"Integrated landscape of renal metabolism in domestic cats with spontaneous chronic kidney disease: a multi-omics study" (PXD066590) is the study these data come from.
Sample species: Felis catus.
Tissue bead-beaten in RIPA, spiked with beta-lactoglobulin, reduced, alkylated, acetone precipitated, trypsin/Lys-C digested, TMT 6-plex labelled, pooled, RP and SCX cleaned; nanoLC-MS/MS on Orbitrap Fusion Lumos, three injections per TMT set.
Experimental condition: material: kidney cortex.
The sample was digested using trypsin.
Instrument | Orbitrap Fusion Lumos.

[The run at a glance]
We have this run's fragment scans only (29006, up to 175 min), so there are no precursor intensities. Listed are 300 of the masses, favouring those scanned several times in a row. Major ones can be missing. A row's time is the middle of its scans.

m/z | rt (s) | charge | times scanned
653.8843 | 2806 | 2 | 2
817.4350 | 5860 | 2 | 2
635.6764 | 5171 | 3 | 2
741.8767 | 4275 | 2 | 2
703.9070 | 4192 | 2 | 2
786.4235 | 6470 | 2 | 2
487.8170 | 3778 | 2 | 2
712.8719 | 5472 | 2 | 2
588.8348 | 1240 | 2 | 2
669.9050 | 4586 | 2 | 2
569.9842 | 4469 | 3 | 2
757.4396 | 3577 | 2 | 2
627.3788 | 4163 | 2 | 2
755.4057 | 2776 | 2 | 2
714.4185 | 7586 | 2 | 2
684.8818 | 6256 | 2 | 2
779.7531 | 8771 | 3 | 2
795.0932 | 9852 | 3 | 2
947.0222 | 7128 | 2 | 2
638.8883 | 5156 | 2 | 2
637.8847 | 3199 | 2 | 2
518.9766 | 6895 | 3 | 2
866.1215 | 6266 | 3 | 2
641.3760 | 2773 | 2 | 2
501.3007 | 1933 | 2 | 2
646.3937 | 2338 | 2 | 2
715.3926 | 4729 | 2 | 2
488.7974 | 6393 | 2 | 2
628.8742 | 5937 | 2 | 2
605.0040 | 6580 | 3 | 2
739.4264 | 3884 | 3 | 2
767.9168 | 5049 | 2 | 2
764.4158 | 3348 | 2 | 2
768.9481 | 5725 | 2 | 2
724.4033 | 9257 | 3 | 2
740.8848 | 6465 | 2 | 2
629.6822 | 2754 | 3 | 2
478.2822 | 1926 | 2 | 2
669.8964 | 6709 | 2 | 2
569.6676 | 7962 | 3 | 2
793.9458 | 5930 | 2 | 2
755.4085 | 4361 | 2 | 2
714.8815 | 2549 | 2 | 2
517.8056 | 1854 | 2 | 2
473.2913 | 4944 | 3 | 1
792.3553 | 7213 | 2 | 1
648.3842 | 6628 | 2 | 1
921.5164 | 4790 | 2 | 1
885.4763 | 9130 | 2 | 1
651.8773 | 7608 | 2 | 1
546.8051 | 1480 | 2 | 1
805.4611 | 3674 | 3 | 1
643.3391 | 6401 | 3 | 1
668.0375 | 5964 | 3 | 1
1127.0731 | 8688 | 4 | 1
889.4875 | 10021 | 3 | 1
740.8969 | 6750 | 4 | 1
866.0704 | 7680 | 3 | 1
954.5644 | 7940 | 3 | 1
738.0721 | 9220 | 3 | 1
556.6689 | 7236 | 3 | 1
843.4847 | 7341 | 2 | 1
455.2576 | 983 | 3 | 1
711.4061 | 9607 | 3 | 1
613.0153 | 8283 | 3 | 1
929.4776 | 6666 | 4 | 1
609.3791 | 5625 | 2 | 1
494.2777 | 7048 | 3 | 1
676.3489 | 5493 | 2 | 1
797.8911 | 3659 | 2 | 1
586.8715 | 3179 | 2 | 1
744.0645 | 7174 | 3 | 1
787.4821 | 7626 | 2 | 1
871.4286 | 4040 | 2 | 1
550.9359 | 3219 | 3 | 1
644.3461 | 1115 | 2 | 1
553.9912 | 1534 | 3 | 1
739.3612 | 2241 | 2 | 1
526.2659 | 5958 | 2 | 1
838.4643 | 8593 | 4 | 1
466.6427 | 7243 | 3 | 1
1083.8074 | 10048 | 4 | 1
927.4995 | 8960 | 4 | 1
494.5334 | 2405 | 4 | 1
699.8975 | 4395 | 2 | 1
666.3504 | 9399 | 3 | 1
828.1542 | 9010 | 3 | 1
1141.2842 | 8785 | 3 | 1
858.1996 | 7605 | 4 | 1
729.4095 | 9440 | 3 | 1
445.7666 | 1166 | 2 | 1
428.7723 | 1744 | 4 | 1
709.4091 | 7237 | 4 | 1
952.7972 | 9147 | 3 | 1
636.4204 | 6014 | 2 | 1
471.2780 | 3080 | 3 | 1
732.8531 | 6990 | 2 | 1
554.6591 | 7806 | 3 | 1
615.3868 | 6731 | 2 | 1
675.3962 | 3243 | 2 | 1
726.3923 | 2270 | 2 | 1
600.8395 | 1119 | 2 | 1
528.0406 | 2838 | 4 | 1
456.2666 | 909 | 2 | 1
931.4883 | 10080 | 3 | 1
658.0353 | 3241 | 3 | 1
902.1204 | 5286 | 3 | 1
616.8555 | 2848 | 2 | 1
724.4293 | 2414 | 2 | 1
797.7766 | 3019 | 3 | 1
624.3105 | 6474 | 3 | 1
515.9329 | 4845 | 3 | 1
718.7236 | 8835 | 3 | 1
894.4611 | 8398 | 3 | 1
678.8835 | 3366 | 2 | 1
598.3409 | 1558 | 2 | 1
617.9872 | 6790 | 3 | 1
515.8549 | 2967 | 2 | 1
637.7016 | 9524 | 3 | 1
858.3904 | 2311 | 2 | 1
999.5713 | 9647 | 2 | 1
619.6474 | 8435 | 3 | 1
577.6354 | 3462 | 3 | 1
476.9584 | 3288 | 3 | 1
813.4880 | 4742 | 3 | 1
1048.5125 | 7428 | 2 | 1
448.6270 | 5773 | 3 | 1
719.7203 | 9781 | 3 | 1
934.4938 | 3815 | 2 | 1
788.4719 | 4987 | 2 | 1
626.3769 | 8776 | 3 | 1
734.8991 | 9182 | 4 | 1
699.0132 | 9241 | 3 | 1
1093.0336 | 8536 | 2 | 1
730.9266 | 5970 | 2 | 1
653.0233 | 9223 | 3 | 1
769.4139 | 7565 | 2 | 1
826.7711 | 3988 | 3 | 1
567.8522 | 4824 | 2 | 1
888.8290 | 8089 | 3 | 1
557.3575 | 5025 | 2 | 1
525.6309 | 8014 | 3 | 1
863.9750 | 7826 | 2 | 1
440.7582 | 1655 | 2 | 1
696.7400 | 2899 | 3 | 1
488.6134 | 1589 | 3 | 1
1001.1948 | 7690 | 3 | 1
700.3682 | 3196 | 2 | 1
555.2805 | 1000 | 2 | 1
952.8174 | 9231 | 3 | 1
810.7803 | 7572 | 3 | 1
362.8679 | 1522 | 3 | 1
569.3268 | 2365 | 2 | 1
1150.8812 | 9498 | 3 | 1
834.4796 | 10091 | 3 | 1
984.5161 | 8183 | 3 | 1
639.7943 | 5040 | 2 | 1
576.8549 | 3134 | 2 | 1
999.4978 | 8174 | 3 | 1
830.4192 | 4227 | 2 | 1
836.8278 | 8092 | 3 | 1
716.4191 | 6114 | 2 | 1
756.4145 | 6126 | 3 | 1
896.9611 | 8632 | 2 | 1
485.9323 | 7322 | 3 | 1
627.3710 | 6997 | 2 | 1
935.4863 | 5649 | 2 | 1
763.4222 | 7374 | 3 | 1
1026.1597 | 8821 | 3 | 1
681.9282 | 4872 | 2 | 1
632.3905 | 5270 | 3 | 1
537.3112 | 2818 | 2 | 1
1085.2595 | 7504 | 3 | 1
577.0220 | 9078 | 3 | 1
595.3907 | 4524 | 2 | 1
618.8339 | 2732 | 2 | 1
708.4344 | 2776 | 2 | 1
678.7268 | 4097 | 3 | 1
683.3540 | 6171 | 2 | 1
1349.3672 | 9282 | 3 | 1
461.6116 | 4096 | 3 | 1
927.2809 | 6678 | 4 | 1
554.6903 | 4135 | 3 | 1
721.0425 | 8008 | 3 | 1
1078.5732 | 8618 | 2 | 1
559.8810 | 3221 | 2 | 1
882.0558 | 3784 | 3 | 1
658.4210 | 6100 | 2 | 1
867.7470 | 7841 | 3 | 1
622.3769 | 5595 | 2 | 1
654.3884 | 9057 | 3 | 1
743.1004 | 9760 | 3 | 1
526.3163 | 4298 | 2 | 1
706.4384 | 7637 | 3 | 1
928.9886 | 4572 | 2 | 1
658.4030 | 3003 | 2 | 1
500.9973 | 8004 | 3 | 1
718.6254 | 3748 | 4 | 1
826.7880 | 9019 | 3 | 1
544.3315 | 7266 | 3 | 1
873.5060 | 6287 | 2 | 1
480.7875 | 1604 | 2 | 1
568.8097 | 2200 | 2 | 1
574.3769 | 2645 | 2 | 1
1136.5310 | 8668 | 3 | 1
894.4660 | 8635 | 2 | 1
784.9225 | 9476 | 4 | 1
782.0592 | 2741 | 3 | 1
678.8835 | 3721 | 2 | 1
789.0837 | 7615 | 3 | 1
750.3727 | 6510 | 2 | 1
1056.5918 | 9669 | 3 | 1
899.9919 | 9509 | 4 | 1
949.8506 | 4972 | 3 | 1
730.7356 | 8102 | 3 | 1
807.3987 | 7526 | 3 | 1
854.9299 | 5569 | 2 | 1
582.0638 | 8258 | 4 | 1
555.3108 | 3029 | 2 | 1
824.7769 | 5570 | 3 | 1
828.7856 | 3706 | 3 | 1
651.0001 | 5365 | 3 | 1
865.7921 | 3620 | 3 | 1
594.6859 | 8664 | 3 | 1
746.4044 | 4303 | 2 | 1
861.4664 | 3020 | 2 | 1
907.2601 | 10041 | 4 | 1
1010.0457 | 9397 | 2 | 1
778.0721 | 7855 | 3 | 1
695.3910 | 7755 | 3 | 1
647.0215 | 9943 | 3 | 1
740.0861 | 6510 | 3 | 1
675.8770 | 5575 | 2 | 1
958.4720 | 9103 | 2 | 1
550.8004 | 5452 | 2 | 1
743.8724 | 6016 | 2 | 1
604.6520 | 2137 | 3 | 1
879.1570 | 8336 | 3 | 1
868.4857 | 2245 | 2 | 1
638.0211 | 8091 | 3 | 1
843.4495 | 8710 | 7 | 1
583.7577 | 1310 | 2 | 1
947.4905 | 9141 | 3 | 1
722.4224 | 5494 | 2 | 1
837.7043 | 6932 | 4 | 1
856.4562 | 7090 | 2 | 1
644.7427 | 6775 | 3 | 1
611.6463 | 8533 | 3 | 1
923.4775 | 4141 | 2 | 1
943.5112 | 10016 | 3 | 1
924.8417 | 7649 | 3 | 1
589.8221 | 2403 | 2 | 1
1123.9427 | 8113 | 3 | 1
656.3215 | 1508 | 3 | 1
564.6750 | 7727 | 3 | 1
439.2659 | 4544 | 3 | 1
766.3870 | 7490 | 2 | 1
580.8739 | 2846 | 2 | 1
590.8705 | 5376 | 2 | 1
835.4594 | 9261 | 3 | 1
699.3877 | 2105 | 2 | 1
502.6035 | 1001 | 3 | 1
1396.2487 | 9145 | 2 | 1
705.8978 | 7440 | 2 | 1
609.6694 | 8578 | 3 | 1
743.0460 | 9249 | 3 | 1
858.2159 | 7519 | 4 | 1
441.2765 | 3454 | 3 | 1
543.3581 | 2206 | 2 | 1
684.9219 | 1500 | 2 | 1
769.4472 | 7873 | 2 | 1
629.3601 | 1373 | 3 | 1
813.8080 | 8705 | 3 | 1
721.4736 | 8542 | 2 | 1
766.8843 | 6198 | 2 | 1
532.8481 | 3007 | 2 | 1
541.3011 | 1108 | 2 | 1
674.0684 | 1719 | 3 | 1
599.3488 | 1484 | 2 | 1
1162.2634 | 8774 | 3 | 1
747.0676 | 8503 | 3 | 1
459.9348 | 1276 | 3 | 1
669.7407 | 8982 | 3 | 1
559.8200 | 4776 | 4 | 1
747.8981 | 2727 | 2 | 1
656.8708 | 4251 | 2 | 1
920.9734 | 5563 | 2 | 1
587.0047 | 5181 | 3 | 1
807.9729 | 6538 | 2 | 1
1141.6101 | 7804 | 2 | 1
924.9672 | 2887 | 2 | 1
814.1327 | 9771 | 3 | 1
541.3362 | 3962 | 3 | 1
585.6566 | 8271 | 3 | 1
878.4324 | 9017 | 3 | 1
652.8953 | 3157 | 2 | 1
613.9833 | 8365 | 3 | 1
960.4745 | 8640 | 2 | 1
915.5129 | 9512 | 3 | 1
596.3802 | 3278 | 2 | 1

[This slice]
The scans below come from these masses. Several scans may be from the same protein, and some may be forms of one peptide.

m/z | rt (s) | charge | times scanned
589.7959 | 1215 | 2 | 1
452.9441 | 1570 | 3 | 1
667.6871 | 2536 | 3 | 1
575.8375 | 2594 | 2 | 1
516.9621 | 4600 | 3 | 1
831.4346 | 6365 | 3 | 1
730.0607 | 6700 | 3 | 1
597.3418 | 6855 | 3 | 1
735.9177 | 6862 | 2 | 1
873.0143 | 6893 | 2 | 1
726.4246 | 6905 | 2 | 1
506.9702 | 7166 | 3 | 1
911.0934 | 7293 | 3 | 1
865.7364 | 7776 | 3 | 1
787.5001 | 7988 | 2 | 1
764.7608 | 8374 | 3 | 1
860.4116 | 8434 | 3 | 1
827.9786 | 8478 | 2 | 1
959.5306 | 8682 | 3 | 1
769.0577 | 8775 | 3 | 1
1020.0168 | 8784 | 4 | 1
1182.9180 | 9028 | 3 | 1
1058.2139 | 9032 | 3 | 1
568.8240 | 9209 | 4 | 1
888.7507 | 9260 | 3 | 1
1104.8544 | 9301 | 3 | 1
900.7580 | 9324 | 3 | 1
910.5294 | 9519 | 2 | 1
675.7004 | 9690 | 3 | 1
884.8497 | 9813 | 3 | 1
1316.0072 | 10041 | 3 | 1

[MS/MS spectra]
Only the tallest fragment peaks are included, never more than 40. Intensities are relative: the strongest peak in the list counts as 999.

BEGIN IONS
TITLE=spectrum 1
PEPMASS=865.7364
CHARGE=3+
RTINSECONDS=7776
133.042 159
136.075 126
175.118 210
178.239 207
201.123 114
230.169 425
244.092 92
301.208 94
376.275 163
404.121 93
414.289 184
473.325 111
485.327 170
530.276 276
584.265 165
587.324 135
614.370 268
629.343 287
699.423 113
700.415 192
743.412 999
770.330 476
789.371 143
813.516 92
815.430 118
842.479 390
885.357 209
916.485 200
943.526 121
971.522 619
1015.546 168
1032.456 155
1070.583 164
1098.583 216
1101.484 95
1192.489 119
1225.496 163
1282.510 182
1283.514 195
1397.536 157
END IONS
Fragment ions: y1 175.118; y5 587.324; y6 700.415; y7 815.430; y8 916.485; y9 1015.546; b1 301.208; b4 530.276; b5 629.343; b6 789.371; b8 1032.456; b9 1192.489; y10-CH4SO 1098.583; int(C(+57.02)QD) 404.121; imm C(cam) 133.042; tag ion 230.169
Proposed sequence: (+229.16)-AGGDVC(+57.02)QDC(+57.02)IQM(+15.99)VTDIQNAVR, 90%
Source protein: Prosaposin (PSAP, A0ABI7YHN0)

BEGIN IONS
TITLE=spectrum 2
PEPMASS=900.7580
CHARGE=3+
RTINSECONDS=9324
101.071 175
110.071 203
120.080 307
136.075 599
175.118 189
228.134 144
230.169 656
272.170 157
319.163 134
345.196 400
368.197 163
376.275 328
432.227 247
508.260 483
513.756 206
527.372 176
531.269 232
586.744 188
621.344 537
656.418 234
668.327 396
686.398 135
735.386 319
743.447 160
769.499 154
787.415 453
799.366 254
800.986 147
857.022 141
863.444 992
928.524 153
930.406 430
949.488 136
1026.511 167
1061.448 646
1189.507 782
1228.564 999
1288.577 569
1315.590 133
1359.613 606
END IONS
Fragment ions: y1 175.118; y2 272.170; y4 531.269; y5 668.327; y6 799.366; y7 930.406; y8 1061.448; y9 1189.507; y10 1288.577; y11 1359.613; b1 345.196; b2 508.260; b3 621.344; b4 735.386; b5 863.444; b6 1026.511; b8 1228.564; y9-NH3^2+ 586.744; int(IN) 228.134; imm Q 101.071; imm H 110.071; imm Y 136.075; tag ion 230.169
Proposed sequence: (+229.16)-N(+0.98)YINQYSDIAVQMMMHMQPR, 99%
Source protein: Prosaposin (PSAP, A0ABI7YHN0)

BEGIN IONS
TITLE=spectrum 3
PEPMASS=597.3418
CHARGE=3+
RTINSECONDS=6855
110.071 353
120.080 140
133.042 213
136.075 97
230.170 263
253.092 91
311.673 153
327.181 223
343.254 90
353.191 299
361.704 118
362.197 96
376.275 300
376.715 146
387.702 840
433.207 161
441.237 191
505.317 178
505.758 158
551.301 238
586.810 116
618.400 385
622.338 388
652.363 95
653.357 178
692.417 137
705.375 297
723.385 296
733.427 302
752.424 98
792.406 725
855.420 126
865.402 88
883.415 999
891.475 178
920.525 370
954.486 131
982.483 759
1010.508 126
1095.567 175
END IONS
Fragment ions: y1 376.275; y2 505.317; y3 618.400; y4 733.427; b1 343.254; b4 692.417; b6 920.525; b8^2+ 586.810; imm H 110.071; imm Y 136.075; tag ion 230.170
Proposed sequence: (+229.16)-LVSYLDHN(+0.98)LEK(+229.16), 99%
Source protein: Prosaposin (PSAP, A0ABI7YHN0)

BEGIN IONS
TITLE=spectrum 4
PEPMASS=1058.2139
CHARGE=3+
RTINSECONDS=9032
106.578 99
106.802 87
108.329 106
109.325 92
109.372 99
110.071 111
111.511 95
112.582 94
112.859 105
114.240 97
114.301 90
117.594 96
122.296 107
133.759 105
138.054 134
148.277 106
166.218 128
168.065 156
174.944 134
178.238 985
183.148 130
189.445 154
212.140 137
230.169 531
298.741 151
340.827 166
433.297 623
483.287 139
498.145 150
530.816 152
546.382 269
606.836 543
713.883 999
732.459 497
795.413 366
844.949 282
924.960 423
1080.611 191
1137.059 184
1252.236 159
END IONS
Fragment ions: y2 433.297; y3 546.382; y4 732.459; b6^2+ 606.836; b8^2+ 713.883; b9^2+ 795.413; b10^2+ 844.949; b11^2+ 924.960; b5-NH3 1080.611; tag ion 230.169
Proposed sequence: (+229.16)-DTFFK(+229.16)DVDYVC(+57.02)ISDNYWLGK(+229.16), 90%
Source protein: Cytosolic non-specific dipeptidase (CNDP2, A0ABI7X4T6)

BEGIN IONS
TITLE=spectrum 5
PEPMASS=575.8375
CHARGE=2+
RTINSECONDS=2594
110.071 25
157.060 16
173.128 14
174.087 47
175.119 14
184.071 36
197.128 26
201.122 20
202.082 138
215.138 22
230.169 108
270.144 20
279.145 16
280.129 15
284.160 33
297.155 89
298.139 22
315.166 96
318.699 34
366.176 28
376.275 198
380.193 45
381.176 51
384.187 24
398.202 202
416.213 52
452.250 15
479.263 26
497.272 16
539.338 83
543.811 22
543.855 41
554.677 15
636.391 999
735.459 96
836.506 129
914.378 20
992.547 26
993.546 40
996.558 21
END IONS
Fragment ions: none made
Proposed sequence: unidentified

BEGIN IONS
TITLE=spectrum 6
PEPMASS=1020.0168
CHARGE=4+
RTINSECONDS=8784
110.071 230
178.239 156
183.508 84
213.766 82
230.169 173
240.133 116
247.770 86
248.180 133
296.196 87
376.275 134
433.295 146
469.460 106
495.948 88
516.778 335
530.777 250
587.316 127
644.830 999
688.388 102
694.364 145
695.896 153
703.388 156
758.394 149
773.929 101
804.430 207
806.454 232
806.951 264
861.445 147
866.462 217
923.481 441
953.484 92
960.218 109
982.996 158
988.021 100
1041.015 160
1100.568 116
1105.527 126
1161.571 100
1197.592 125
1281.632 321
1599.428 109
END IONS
Fragment ions: y1 376.275; y2 433.295; y10^2+ 695.896; y13^2+ 861.445; y15^2+ 982.996; y18^2+ 1161.571; b5 866.462; b6 923.481; b7^2+ 530.777; b8^2+ 587.316; b9^2+ 644.830; b10^2+ 694.364; b11^2+ 758.394; int(PAA) 240.133; imm H 110.071; tag ion 230.169
Proposed sequence: (+229.16)-TVC(+57.02)IYGHLDVQPAALEDGWDSEPFTLVERDGK(+229.16) with an M+1 precursor, 90%
Source protein: Cytosolic non-specific dipeptidase (CNDP2, A0ABI7X4T6)

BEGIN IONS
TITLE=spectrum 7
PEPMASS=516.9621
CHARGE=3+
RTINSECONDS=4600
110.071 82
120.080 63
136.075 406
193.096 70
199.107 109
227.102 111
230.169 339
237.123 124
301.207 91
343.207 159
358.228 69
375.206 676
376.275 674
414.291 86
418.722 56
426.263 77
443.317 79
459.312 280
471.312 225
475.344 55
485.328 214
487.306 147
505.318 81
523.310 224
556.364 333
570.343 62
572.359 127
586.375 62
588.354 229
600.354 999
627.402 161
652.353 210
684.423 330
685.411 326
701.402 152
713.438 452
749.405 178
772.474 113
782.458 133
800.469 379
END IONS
Fragment ions: y1 376.275; y2 523.310; y3 652.353; y4 749.405; y4^2+ 375.206; y5^2+ 418.722; b1 301.207; b2 358.228; b3 471.312; b4 600.354; b5 713.438; b6 800.469; y2-CH4SO 459.312; y3-CH4SO 588.354; y4-CH4SO 685.411; y4-CH4SO^2+ 343.207; b6-H2O 782.458; a3 443.317; a4 572.359; a6 772.474; int(PE-CO) 199.107; int(PE) 227.102; tag ion 230.169
Proposed sequence: (+229.16)-AGLELSPEM(+15.99)K(+229.16), 99%
Source protein: Calbindin (CALB1, A0ABI7YN78)

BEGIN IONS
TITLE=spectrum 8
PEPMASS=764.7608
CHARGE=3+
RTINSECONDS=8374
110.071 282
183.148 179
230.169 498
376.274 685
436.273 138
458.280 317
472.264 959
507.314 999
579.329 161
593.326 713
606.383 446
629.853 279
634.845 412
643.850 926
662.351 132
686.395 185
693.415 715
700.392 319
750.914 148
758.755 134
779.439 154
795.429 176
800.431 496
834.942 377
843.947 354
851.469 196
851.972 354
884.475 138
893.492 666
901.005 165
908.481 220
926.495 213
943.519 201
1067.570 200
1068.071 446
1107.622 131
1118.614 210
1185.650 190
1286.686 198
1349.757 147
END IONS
Fragment ions: y1 376.274; y2 507.314; y3 606.383; y4 693.415; y6 893.492; y8 1107.622; y10 1349.757; b6 943.519; b6^2+ 472.264; b8 1185.650; b8^2+ 593.326; b9 1286.686; b9^2+ 643.850; b10^2+ 700.392; b12^2+ 800.431; b13^2+ 843.947; b6-NH3 926.495; b9-H2O^2+ 634.845; b13-H2O^2+ 834.942; b14-H2O^2+ 884.475; precursor-H2O^3+ 758.755; tag ion 230.169
Proposed sequence: (+229.16)-TIRPMDIETIEASVMK(+229.16), 99%
Source protein: Pyruvate dehydrogenase E1 component subunit beta (PDHB, A0ABI7YSZ8)

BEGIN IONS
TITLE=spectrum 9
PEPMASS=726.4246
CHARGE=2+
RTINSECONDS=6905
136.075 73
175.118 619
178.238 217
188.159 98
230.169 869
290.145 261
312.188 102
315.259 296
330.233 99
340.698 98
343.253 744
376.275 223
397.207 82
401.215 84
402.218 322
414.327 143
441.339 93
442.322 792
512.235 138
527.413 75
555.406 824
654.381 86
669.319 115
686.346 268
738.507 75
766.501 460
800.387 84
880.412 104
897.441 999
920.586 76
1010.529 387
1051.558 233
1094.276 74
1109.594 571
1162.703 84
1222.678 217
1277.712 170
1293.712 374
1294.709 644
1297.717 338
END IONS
Fragment ions: y1 175.118; y2 290.145; y6 686.346; y7 800.387; y8 897.441; y9 1010.529; y10 1109.594; b1 343.253; b2 442.322; b3 555.406; b5 766.501; b9 1162.703; y6-NH3 669.319; y8-NH3 880.412; a1 315.259; a2 414.327; a3 527.413; a5 738.507; int(PGLE) 397.207; int(PGLED) 512.235; tag ion 230.169
Proposed sequence: (+229.16)-LVLPNPGLEDR, 99%
Source protein: Transporter (SLC6A19, A0ABI7VQ51)

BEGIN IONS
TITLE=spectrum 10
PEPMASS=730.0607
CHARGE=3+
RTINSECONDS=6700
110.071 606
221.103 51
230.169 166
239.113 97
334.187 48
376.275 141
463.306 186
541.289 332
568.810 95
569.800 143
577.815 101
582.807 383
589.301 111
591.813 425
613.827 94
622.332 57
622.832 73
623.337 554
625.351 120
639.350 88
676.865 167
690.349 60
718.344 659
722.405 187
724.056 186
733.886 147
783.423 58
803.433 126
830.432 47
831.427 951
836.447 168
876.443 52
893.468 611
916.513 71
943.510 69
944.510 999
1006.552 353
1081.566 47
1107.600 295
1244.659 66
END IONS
Fragment ions: y1 376.275; y2 463.306; y3 623.337; y4 722.405; y5 836.447; y6 893.468; y7 1006.552; y8 1107.600; y9 1244.659; y9^2+ 622.832; b3 589.301; b4 718.344; b5 831.427; b6 944.510; b7 1081.566; b7^2+ 541.289; b8^2+ 591.813; b10^2+ 676.865; b11^2+ 733.886; b12^2+ 783.423; y6-NH3 876.443; y9-H2O^2+ 613.827; b8-H2O^2+ 582.807; b9-H2O^2+ 639.350; a4 690.349; a5 803.433; a6 916.513; precursor-H2O^3+ 724.056; int(HT-H2O) 221.103; int(HT) 239.113; imm H 110.071; tag ion 230.169
Proposed sequence: (+229.16)-TEEEIIHTLGNVC(+57.02)SK(+229.16), 99%
Source protein: Prosaposin (PSAP, A0ABI7YHN0)

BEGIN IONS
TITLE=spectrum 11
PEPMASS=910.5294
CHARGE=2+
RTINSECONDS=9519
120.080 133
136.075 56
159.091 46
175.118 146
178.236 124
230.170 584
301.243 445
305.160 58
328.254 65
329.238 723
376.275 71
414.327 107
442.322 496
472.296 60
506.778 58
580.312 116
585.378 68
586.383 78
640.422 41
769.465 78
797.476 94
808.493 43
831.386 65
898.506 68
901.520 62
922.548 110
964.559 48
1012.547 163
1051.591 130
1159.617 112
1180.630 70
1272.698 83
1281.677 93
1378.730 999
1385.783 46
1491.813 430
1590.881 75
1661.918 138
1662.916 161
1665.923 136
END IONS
Fragment ions: y1 175.118; y7 922.548; y8 1051.591; y9 1180.630; y10 1281.677; y11 1378.730; y12 1491.813; b1 329.238; b2 442.322; b4 640.422; b5 769.465; b6 898.506; b7 1012.547; b8 1159.617; b9 1272.698; b10 1385.783; y2-NH3 305.160; a1 301.243; a2 414.327; precursor-H2O^2+ 901.520; imm F 120.080; tag ion 230.170
Proposed sequence: (+229.16)-VLPTEENFLLLFR, 99%
Source protein: Calbindin (CALB1, A0ABI7YN78)

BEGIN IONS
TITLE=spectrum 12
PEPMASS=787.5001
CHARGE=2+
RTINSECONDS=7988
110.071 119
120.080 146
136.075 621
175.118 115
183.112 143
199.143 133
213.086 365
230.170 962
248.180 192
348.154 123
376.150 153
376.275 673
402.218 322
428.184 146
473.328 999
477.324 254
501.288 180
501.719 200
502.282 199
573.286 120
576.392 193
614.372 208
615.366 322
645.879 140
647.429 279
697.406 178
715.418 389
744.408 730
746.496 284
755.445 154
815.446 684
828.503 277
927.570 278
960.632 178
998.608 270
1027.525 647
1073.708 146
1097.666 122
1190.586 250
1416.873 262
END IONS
Fragment ions: y1 376.275; y2 477.324; y3 576.392; y4 647.429; y5 746.496; y7 960.632; y8 1073.708; b2 402.218; b3 501.288; b4 614.372; b5 715.418; b6 828.503; b7 927.570; b8 998.608; b5-H2O 697.406; tag ion 230.170
Proposed sequence: (+229.16)-GDVLTIVAVTK(+229.16), 99%
Source protein: Tyrosine-protein kinase (CSK, A0ABI8A1D8)

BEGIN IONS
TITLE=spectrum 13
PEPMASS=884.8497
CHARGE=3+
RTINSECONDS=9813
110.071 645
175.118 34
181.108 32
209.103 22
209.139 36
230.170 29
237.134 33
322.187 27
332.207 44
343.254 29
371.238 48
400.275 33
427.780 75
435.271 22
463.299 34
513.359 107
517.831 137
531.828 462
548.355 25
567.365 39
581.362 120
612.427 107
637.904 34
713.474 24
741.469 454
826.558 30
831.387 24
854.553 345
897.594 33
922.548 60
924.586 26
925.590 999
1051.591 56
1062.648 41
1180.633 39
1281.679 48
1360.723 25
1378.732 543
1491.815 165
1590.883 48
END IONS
Relative to scan 11, this peptide measures about 832.48 Da heavier. Shared peaks include scan 11's y1, y7, y8, y9, y10, y11 and y12.
Fragment ions: y1 175.118; y2 322.187; y3 435.271; y4 548.355; y7 922.548; y8 1051.591; y9 1180.633; y10 1281.679; y11 1378.732; y12 1491.815; y13 1590.883; b1 343.254; b2 400.275; b3 513.359; b4 612.427; b5 741.469; b6 854.553; b7 925.590; b8 1062.648; b8^2+ 531.828; b9^2+ 581.362; b10^2+ 637.904; y11-H2O 1360.723; a5 713.474; a6 826.558; a7 897.594; int(AH-CO) 181.108; int(AH) 209.103; int(HV-CO) 209.139; int(HV) 237.134; imm H 110.071; tag ion 230.170
Proposed sequence: (+229.16)-IGIVELAHVLPTEENFLLLFR, 99%
Source protein: Calbindin (CALB1, A0ABI7YN78)

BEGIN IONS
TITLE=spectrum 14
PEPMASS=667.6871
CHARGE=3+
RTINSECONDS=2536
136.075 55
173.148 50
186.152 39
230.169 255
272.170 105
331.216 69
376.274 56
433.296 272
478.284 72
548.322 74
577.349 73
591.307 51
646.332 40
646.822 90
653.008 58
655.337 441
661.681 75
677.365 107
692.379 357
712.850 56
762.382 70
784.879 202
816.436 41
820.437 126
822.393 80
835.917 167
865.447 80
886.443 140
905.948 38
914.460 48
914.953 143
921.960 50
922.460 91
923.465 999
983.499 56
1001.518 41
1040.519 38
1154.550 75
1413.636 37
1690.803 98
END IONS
Fragment ions: y1 376.274; y2 433.296; y3 548.322; y4 677.365; y8^2+ 591.307; y9^2+ 655.337; y10^2+ 712.850; y11^2+ 762.382; y12^2+ 835.917; b1 331.216; b2 478.284; b3 577.349; b4 692.379; b5 820.437; b6 983.499; b7 1040.519; b11^2+ 784.879; y5-NH3 816.436; y7-NH3 1001.518; y9-H2O^2+ 646.332; y9-NH3^2+ 646.822; precursor-H2O^3+ 661.681; imm Y 136.075; tag ion 230.169
Proposed sequence: (+229.16)-TFVDQYGQREDGK(+229.16), 99%
Source protein: Calbindin (CALB1, A0ABI7YN78)

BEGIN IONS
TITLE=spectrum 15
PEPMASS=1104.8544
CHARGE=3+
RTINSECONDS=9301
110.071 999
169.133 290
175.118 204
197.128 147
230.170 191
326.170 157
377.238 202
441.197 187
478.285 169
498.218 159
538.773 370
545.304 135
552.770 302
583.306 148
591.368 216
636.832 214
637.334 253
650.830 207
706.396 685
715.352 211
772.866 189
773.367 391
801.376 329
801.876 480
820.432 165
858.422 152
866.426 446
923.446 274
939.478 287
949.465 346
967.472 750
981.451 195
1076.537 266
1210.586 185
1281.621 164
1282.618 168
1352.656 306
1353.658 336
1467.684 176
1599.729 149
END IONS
Fragment ions: y1 175.118; y4 545.304; y6 820.432; y7 949.465; y9 1210.586; y10 1281.621; y11 1352.656; y12 1467.684; b1 377.238; b2 478.285; b3 591.368; b4 706.396; b5 866.426; b6 967.472; b7^2+ 552.770; b9^2+ 650.830; b10^2+ 715.352; b11^2+ 772.866; b12^2+ 801.376; a6 939.478; int(PV-CO) 169.133; int(PV) 197.128; int(PVE) 326.170; int(PVED) 441.197; int(PVEDG) 498.218; imm H 110.071; tag ion 230.170; b12^2+ isotope 801.876; y10 isotope 1282.618; y11 isotope 1353.658
Proposed sequence: (+229.16)-FTLDC(+57.02)THPVEDGIMDAANFEQFLQER, 99%
Source protein: Large ribosomal subunit protein eL22 (RPL22, A0ABI8AE62)

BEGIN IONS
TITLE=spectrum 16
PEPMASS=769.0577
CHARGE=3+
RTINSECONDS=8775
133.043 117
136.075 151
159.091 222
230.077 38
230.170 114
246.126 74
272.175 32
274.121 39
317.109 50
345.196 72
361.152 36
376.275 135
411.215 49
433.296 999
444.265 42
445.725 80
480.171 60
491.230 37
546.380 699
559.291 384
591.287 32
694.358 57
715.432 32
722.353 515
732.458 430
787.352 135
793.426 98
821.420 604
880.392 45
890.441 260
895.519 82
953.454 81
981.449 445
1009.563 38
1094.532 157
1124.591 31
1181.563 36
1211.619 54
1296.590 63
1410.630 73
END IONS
Against scan 4, this peptide measures about 867.47 Da lighter. Shared peaks include that scan's y2, y3 and y4.
Fragment ions: y1 376.275; y2 433.296; y3 546.380; y4 732.458; y5 895.519; y6 1009.563; y7 1124.591; y8 1211.619; b1 345.196; b2 444.265; b3 559.291; b4 722.353; b5 821.420; b6 981.449; b7 1094.532; b8 1181.563; b9 1296.590; b10 1410.630; y4-NH3 715.432; a4 694.358; a5 793.426; a6 953.454; int(DN) 230.077; int(C(+57.02)I-CO) 246.126; int(C(+57.02)I) 274.121; int(SDN) 317.109; int(C(+57.02)IS) 361.152; int(SDNY) 480.171; imm C(cam) 133.043; imm Y 136.075; imm W 159.091; tag ion 230.170
Proposed sequence: (+229.16)-DVDYVC(+57.02)ISDNYWLGK(+229.16), 99%
Source protein: Cytosolic non-specific dipeptidase (CNDP2, A0ABI7X4T6)

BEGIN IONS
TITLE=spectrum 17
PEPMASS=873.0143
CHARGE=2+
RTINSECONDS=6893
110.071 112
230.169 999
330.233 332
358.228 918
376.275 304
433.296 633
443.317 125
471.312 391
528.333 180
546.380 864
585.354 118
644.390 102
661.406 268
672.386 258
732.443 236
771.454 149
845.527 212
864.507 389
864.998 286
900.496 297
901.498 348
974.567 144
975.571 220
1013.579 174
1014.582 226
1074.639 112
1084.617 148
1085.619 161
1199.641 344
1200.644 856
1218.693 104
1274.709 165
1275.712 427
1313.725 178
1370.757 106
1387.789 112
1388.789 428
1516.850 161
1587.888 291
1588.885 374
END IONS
Fragment ions: y1 376.275; y2 433.296; y3 546.380; y4 661.406; y5 732.443; y6 845.527; y7 974.567; y11 1274.709; y12 1387.789; b1 358.228; b2 471.312; b3 528.333; b4 585.354; b5 672.386; b6 771.454; b7 900.496; b8 1013.579; b9 1084.617; b10 1199.641; y12-NH3 1370.757; a1 330.233; a2 443.317; a5 644.390; tag ion 230.169; b9 isotope 1085.619
Proposed sequence: (+229.16)-QLGGSVELADIGK(+229.16), 99%
Source protein: Cytosolic non-specific dipeptidase (CNDP2, A0ABI7X4T6)

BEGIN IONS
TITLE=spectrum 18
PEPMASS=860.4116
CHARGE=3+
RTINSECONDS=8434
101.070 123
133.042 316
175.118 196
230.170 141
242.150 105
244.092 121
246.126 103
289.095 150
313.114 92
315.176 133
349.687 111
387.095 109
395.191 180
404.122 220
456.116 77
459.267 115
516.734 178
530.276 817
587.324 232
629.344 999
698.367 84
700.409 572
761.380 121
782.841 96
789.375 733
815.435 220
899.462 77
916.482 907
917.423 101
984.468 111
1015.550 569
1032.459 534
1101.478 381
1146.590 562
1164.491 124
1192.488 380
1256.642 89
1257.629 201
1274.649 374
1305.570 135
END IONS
Compared with scan 1, the neutral mass is about 15.97 Da lighter. Shared peaks include that scan's b8, b9, y1, y5, y6, y7, y8 and y9.
Fragment ions: y1 175.118; y4 459.267; y5 587.324; y6 700.409; y7 815.435; y8 916.482; y9 1015.550; y10 1146.590; y11 1274.649; b4 530.276; b5 629.344; b6 789.375; b8 1032.459; b9 1192.488; b10 1305.570; y8-NH3 899.462; y11-H2O 1256.642; y11-NH3 1257.629; a6 761.380; a9 1164.491; int(IQ) 242.150; int(QD) 244.092; int(C(+57.02)Q) 289.095; int(C(+57.02)QD) 404.122; imm Q 101.070; imm C(cam) 133.042; tag ion 230.170
Proposed sequence: (+229.16)-AGGDVC(+57.02)QDC(+57.02)IQMVTDIQNAVR, 99%
Source protein: Prosaposin (PSAP, A0ABI7YHN0)

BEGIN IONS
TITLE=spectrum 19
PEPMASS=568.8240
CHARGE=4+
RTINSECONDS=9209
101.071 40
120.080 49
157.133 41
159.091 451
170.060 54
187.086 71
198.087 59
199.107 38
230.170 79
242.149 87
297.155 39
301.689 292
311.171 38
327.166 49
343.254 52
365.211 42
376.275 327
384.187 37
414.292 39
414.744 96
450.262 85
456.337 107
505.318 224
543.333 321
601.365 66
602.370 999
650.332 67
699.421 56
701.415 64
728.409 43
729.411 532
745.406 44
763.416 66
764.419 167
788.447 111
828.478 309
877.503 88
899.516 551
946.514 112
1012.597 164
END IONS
Fragment ions: y1 376.275; y2 505.318; y3 602.370; y3^2+ 301.689; y4 788.447; y6 946.514; b1 343.254; b2 414.292; b3 543.333; b4 729.411; b5 828.478; b6 899.516; b7 1012.597; a4 701.415; int(IQ) 242.149; imm Q 101.071; imm W 159.091; tag ion 230.170
Proposed sequence: (+229.16)-LAEWVAIQSVSAWPEK(+229.16), 99%
Source protein: Cytosolic non-specific dipeptidase (CNDP2, A0ABI7X4T6)

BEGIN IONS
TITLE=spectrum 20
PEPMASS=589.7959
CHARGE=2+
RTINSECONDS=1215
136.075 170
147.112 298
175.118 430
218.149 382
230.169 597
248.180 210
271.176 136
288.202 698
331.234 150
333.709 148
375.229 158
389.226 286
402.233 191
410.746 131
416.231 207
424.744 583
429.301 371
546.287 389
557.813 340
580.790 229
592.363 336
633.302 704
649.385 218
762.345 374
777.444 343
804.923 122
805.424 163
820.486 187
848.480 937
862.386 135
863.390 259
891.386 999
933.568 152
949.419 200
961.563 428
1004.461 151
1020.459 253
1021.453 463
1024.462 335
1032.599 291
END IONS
Fragment ions: y1 175.118; y2 288.202; y4 546.287; y7 862.386; b4 633.302; b5 762.345; b6 891.386; b7 1004.461; y2-NH3 271.176; a6 863.390; precursor-H2O^2+ 580.790; tag ion 230.169
Proposed sequence: (+229.16)-SSNDEELR, 99%
Source protein: Dipeptidyl peptidase 4 (DPP4, Q9N2I7)

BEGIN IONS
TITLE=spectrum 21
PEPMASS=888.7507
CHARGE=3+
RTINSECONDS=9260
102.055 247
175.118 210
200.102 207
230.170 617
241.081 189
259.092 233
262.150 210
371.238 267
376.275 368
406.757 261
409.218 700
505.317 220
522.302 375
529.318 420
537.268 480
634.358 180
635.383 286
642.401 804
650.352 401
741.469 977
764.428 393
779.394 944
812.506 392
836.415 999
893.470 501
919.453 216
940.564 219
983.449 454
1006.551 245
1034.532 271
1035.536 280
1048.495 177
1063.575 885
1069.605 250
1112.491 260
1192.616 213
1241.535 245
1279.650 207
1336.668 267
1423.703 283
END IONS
Fragment ions: y1 175.118; y2 262.150; y3 409.218; y4 522.302; y5 635.383; y6 764.428; y7 893.470; y8 1006.551; y9 1063.575; y10 1192.616; y11 1279.650; y12 1336.668; y13 1423.703; b2 537.268; b3 650.352; b4 779.394; b5 836.415; b6 983.449; b7 1112.491; b8 1241.535; b6-CH4SO 919.453; b7-CH4SO 1048.495; int(EE-H2O) 241.081; int(EE) 259.092; imm E 102.055; tag ion 230.170
Proposed sequence: (+229.16)-FC(+57.02)LEGM(+15.99)EESGSEGLEELIFSR, 99%
Source protein: Cytosolic non-specific dipeptidase (CNDP2, A0ABI7X4T6)

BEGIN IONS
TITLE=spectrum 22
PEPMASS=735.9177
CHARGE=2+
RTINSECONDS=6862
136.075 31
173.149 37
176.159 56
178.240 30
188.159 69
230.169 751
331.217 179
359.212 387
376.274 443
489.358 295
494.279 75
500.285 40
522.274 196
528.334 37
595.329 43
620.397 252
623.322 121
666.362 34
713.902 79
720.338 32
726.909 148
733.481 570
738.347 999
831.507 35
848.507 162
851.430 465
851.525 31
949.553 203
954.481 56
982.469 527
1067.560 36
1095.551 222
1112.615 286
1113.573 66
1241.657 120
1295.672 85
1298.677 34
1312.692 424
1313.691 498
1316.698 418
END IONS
Fragment ions: y1 376.274; y2 489.358; y3 620.397; y4 733.481; y5 848.507; y6 949.553; y7 1112.615; b1 359.212; b2 522.274; b3 623.322; b4 738.347; b5 851.430; b6 982.469; b7 1095.551; b4-H2O 720.338; a1 331.217; a2 494.279; a3 595.329; a6 954.481; a7 1067.560; precursor-H2O^2+ 726.909; imm Y 136.075; tag ion 230.169
Proposed sequence: (+229.16)-EYTDLMLK(+229.16), 99%
Source protein: Calbindin (CALB1, A0ABI7YN78)

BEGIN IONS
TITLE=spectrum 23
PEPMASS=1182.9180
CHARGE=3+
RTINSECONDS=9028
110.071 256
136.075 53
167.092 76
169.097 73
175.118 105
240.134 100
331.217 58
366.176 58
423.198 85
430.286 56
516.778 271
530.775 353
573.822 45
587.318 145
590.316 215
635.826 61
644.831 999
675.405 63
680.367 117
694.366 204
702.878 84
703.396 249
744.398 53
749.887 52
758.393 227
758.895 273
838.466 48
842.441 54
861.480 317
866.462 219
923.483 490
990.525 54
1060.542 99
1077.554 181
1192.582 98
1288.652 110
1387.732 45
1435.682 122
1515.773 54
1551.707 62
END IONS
Fragment ions: y1 175.118; y7 861.480; y8 990.525; y9 1077.554; y10 1192.582; y12 1435.682; b1 331.217; b2 430.286; b3 590.316; b4 703.396; b5 866.462; b6 923.483; b7 1060.542; b7^2+ 530.775; b8^2+ 587.318; b9 1288.652; b9^2+ 644.831; b10 1387.732; b10^2+ 694.366; b11 1515.773; b11^2+ 758.393; b13^2+ 842.441; b9-H2O^2+ 635.826; b11-NH3^2+ 749.887; a4 675.405; a5 838.466; int(PA) 169.097; int(PAA) 240.134; int(HLD) 366.176; int(GHLD) 423.198; imm H 110.071; imm Y 136.075; b11^2+ isotope 758.895
Proposed sequence: (+229.16)-TVC(+57.02)IYGHLDVQPAALEDGWDSEPFTLVER, 99%
Source protein: Cytosolic non-specific dipeptidase (CNDP2, A0ABI7X4T6)

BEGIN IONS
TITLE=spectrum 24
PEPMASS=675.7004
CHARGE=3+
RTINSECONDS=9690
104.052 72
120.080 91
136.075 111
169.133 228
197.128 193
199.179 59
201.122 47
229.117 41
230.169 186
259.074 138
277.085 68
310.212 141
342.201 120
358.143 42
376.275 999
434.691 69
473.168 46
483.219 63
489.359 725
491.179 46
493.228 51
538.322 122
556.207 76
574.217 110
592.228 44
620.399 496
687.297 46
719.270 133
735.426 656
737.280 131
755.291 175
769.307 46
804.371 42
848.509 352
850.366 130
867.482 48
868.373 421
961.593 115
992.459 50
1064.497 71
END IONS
Fragment ions: y1 376.275; y2 489.359; y3 620.399; y4 735.426; y5 848.509; y6 961.593; b2 277.085; b4 491.179; b5 592.228; b6 755.291; b7 868.373; b9 1064.497; b2-H2O 259.074; b3-H2O 358.143; b4-H2O 473.168; b5-H2O 574.217; b6-H2O 737.280; b7-CH4SO 804.371; b7-H2O 850.366; int(PV-CO) 169.133; int(PV) 197.128; int(LD-CO) 201.122; int(LD) 229.117; int(LPV) 310.212; int(ILD) 342.201; int(DTYL) 493.228; int(PVILD) 538.322; imm M 104.052; imm Y 136.075; tag ion 230.169
Proposed sequence: EM(+15.99)VDTYLPVILDMIK(+229.16), 99%
Source protein: Prosaposin (PSAP, A0ABI7YHN0)

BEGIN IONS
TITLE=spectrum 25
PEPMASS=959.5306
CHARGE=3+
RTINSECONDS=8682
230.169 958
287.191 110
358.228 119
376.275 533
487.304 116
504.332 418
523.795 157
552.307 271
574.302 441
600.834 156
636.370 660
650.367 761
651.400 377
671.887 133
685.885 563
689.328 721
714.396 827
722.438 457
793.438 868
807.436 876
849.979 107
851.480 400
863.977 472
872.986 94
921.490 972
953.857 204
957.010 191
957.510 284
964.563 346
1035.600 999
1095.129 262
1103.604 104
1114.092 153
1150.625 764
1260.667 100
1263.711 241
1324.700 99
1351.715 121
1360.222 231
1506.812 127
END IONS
Fragment ions: y1 376.275; y2 504.332; y3 651.400; y4 722.438; y5 851.480; y6 964.563; y7 1035.600; y8 1150.625; y9 1263.711; y11 1506.812; b1 287.191; b2 358.228; b4 574.302; b5 689.328; b6^2+ 523.795; b7 1103.604; b7^2+ 552.307; b8^2+ 600.834; b9^2+ 650.367; b10^2+ 685.885; b11^2+ 714.396; b12^2+ 807.436; b13^2+ 863.977; b14^2+ 921.490; b15^2+ 957.010; y2-NH3 487.304; precursor-NH3^3+ 953.857; tag ion 230.169; b15^2+ isotope 957.510
Proposed sequence: (+229.16)-GATDDK(+229.16)GPVAGWLN(+0.98)ALEAFQK(+229.16), 99%
Source protein: Cytosolic non-specific dipeptidase (CNDP2, A0ABI7X4T6)

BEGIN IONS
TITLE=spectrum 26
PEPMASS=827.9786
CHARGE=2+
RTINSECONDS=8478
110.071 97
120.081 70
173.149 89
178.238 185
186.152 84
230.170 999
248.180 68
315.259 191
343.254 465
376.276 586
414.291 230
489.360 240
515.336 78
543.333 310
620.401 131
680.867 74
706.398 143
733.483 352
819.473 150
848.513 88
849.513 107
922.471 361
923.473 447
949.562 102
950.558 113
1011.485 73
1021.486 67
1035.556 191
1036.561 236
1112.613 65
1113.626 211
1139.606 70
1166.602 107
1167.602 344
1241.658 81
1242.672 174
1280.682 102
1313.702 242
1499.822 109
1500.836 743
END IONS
Compared with scan 22, this peptide measures about 184.12 Da heavier. Shared peaks include scan 22's y1, y2, y3, y4, y5, y6 and y7. Moved by the same mass: that scan's b1 to 543.333 (b3 here), b2 to 706.398 (b4 here), b4 to 922.471 (b6 here), b5 to 1035.556 (b7 here), b6 to 1166.602 (b8 here).
Fragment ions: y1 376.276; y2 489.360; y3 620.401; y4 733.483; y5 848.513; y6 949.562; y7 1112.613; y8 1241.658; b1 343.254; b2 414.291; b3 543.333; b4 706.398; b6 922.471; b7 1035.556; b8 1166.602; a1 315.259; a3 515.336; tag ion 230.170; y6 isotope 950.558; b7 isotope 1036.561
Proposed sequence: (+229.16)-LAEYTDLMLK(+229.16), 99%
Source protein: Calbindin (CALB1, A0ABI7YN78)

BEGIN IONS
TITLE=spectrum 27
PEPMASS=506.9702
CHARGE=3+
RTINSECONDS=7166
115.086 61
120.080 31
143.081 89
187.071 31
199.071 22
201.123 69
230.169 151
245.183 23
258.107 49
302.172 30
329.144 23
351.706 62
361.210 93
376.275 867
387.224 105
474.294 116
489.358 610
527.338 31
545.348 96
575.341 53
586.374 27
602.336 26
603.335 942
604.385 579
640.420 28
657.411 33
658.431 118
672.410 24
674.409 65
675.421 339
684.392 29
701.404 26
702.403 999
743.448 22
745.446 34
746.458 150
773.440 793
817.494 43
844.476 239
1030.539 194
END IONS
Fragment ions: y1 376.275; y2 489.358; y2^2+ 245.183; y3 604.385; y4 675.421; y5 746.458; y6 817.494; b1 361.210; b2 474.294; b3 603.335; b4 702.403; b5 773.440; b6 844.476; b8 1030.539; y3-H2O 586.374; y4-H2O 657.411; b4-H2O 684.392; a3 575.341; a4 674.409; a5 745.446; int(AA-CO) 115.086; int(AA) 143.081; int(AD) 187.071; int(AAD) 258.107; int(AAAD) 329.144; tag ion 230.169
Proposed sequence: (+229.16)-MLEVAAADIK(+229.16), 99%
Source protein: Cytosolic non-specific dipeptidase (CNDP2, A0ABI7X4T6)

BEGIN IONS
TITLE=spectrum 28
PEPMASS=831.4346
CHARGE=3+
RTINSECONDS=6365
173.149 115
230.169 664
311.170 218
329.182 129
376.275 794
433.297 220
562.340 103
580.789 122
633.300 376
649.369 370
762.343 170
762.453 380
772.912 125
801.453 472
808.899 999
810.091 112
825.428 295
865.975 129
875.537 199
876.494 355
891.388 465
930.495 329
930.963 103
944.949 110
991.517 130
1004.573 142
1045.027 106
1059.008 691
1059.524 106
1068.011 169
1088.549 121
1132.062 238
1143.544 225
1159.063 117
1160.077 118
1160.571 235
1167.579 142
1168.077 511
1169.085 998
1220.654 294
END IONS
Compared with scan 20, the neutral mass is about 1313.70 Da heavier. Recurring here: that scan's b4, b5 and b6.
Fragment ions: y1 376.275; y5 762.453; y6 876.494; y7 991.517; y12^2+ 801.453; y13^2+ 865.975; y14^2+ 930.495; y16^2+ 1045.027; y17^2+ 1088.549; b4 633.300; b5 762.343; b6 891.388; b8 1160.571; b8^2+ 580.789; b12^2+ 808.899; b15^2+ 944.949; b17^2+ 1059.008; b8-NH3 1143.544; precursor-H2O^3+ 825.428; tag ion 230.169
Proposed sequence: (+229.16)-SSNDEELRVLEDNSALDK(+229.16), 99%
Source protein: Dipeptidyl peptidase 4 (DPP4, Q9N2I7)

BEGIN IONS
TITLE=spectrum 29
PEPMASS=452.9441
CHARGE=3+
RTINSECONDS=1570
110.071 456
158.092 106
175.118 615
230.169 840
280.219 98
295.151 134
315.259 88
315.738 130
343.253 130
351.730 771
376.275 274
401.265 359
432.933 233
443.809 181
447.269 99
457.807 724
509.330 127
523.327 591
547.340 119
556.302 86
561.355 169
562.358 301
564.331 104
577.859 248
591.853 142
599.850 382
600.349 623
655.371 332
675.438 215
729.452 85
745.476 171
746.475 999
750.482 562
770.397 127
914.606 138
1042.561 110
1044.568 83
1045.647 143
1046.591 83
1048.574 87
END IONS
Fragment ions: y1 175.118; y4 556.302; y5 655.371; y6 770.397; b2^2+ 351.730; b3^2+ 401.265; b4 914.606; b4^2+ 457.807; b5 1045.647; b5^2+ 523.327; b6^2+ 591.853; y1-NH3 158.092; y2-NH3 295.151; precursor-NH3^3+ 447.269; imm H 110.071; tag ion 230.169
Proposed sequence: (+229.16)-K(+229.16)DVLMHR, 99%
Source protein: Cytosolic non-specific dipeptidase (CNDP2, A0ABI7X4T6)

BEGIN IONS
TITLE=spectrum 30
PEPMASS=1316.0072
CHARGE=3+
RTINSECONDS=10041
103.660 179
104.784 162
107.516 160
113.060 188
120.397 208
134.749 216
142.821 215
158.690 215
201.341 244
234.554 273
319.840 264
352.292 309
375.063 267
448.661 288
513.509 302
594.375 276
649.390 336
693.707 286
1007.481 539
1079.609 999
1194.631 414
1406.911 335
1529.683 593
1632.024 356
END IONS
Fragment ions: y3 649.390; y7 1079.609; y8 1194.631; b6 1007.481; b10 1529.683
Proposed sequence: (+229.16)-QC(+57.02)DQFVTEYEPVLIEVLVEVMDPSFVC(+57.02)LK(+229.16) with an M+1 precursor, 60%; another sequence or form, 40%
Source protein: Prosaposin (PSAP, A0ABI7YHN0), if the peptide is right

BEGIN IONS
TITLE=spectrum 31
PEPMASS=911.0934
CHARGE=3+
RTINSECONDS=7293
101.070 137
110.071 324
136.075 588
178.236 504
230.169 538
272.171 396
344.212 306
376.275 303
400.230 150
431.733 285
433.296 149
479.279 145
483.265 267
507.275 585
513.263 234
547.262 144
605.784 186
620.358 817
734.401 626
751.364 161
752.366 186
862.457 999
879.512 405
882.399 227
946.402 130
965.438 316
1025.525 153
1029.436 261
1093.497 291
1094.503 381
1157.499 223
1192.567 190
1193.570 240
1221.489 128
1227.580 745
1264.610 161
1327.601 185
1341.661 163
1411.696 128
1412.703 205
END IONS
Fragment ions: y2 272.171; y3 400.230; y4 547.262; y7 946.402; y9 1221.489; b1 344.212; b2 507.275; b3 620.358; b4 734.401; b5 862.457; b6 1025.525; b8 1227.580; b10 1411.696; y4-CH4SO 483.265; y6-CH4SO 751.364; y7-CH4SO 882.399; y8-CH4SO 1029.436; y9-CH4SO 1157.499; y11-CH4SO 1327.601; a2 479.279; imm Q 101.070; imm H 110.071; imm Y 136.075; tag ion 230.169; b10 isotope 1412.703
Proposed sequence: (+229.16)-NYINQYSDIAVQM(+15.99)MMHM(+15.99)QPR, 80%; (+229.16)-NYINQYSDIAVQMM(+15.99)MHM(+15.99)QPR, 10%; (+229.16)-NYINQYSDIAVQMMM(+15.99)HM(+15.99)QPR, 5%
The site of the modification is ambiguous.
Source protein: Prosaposin (PSAP, A0ABI7YHN0)

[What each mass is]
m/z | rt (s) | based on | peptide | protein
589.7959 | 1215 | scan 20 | (+229.16)-SSNDEELR | DPP4
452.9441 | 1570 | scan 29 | (+229.16)-K(+229.16)DVLMHR | CNDP2
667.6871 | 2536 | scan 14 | (+229.16)-TFVDQYGQREDGK(+229.16) | CALB1
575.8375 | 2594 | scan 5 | not assigned | -
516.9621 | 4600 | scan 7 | (+229.16)-AGLELSPEM(+15.99)K(+229.16) | CALB1
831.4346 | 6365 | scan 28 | (+229.16)-SSNDEELRVLEDNSALDK(+229.16) | DPP4
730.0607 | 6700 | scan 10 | (+229.16)-TEEEIIHTLGNVC(+57.02)SK(+229.16) | PSAP
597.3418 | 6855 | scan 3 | (+229.16)-LVSYLDHN(+0.98)LEK(+229.16) | PSAP
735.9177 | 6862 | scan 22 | (+229.16)-EYTDLMLK(+229.16) | CALB1
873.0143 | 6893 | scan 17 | (+229.16)-QLGGSVELADIGK(+229.16) | CNDP2
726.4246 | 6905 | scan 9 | (+229.16)-LVLPNPGLEDR | SLC6A19
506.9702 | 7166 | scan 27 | (+229.16)-MLEVAAADIK(+229.16) | CNDP2
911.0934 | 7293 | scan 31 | (+229.16)-NYINQYSDIAVQM(+15.99)MMHM(+15.99)QPR (site uncertain) | PSAP
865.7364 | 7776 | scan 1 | (+229.16)-AGGDVC(+57.02)QDC(+57.02)IQM(+15.99)VTDIQNAVR | PSAP
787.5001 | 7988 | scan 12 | (+229.16)-GDVLTIVAVTK(+229.16) | CSK
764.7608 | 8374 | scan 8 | (+229.16)-TIRPMDIETIEASVMK(+229.16) | PDHB
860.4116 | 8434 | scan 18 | (+229.16)-AGGDVC(+57.02)QDC(+57.02)IQMVTDIQNAVR | PSAP
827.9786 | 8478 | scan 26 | (+229.16)-LAEYTDLMLK(+229.16) | CALB1
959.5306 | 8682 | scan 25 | (+229.16)-GATDDK(+229.16)GPVAGWLN(+0.98)ALEAFQK(+229.16) | CNDP2
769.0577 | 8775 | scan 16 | (+229.16)-DVDYVC(+57.02)ISDNYWLGK(+229.16) | CNDP2
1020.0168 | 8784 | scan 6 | (+229.16)-TVC(+57.02)IYGHLDVQPAALEDGWDSEPFTLVERDGK(+229.16) with an M+1 precursor | CNDP2
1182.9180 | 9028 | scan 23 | (+229.16)-TVC(+57.02)IYGHLDVQPAALEDGWDSEPFTLVER | CNDP2
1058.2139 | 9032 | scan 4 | (+229.16)-DTFFK(+229.16)DVDYVC(+57.02)ISDNYWLGK(+229.16) | CNDP2
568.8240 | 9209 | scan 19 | (+229.16)-LAEWVAIQSVSAWPEK(+229.16) | CNDP2
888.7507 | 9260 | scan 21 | (+229.16)-FC(+57.02)LEGM(+15.99)EESGSEGLEELIFSR | CNDP2
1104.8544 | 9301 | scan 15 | (+229.16)-FTLDC(+57.02)THPVEDGIMDAANFEQFLQER | RPL22
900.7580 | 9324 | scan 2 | (+229.16)-N(+0.98)YINQYSDIAVQMMMHMQPR | PSAP
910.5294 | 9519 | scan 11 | (+229.16)-VLPTEENFLLLFR | CALB1
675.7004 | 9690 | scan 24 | EM(+15.99)VDTYLPVILDMIK(+229.16) | PSAP
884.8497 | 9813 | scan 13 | (+229.16)-IGIVELAHVLPTEENFLLLFR | CALB1
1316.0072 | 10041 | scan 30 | (+229.16)-QC(+57.02)DQFVTEYEPVLIEVLVEVMDPSFVC(+57.02)LK(+229.16) with an M+1 precursor (uncertain) | PSAP, if the peptide is right

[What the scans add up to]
- Scans 1, 2, 3, 10, 18, 24 and 31: 5 peptides of Prosaposin (PSAP, A0ABI7YHN0). These scans cover residues 155-169, 240-260, 290-309, 381-395 and 462-472 of its 571 residues. Scan 30 may belong here too.
- Scans 4, 6, 16, 17, 19, 21, 23, 25, 27 and 29: 10 peptides of Cytosolic non-specific dipeptidase (CNDP2, A0ABI7X4T6). These scans cover residues 22-37, 44-66, 93-124, 129-149, 160-180, 182-201 and 302-308 of its 475 residues.
- Scans 7, 11, 13, 14, 22 and 26: 6 peptides of Calbindin (CALB1, A0ABI7YN78). These scans cover residues 50-93 and 143-152 of its 261 residues.
- Scans 20 and 28: 2 peptides of Dipeptidyl peptidase 4 (DPP4, Q9N2I7). These scans cover residues 484-501 of its 765 residues.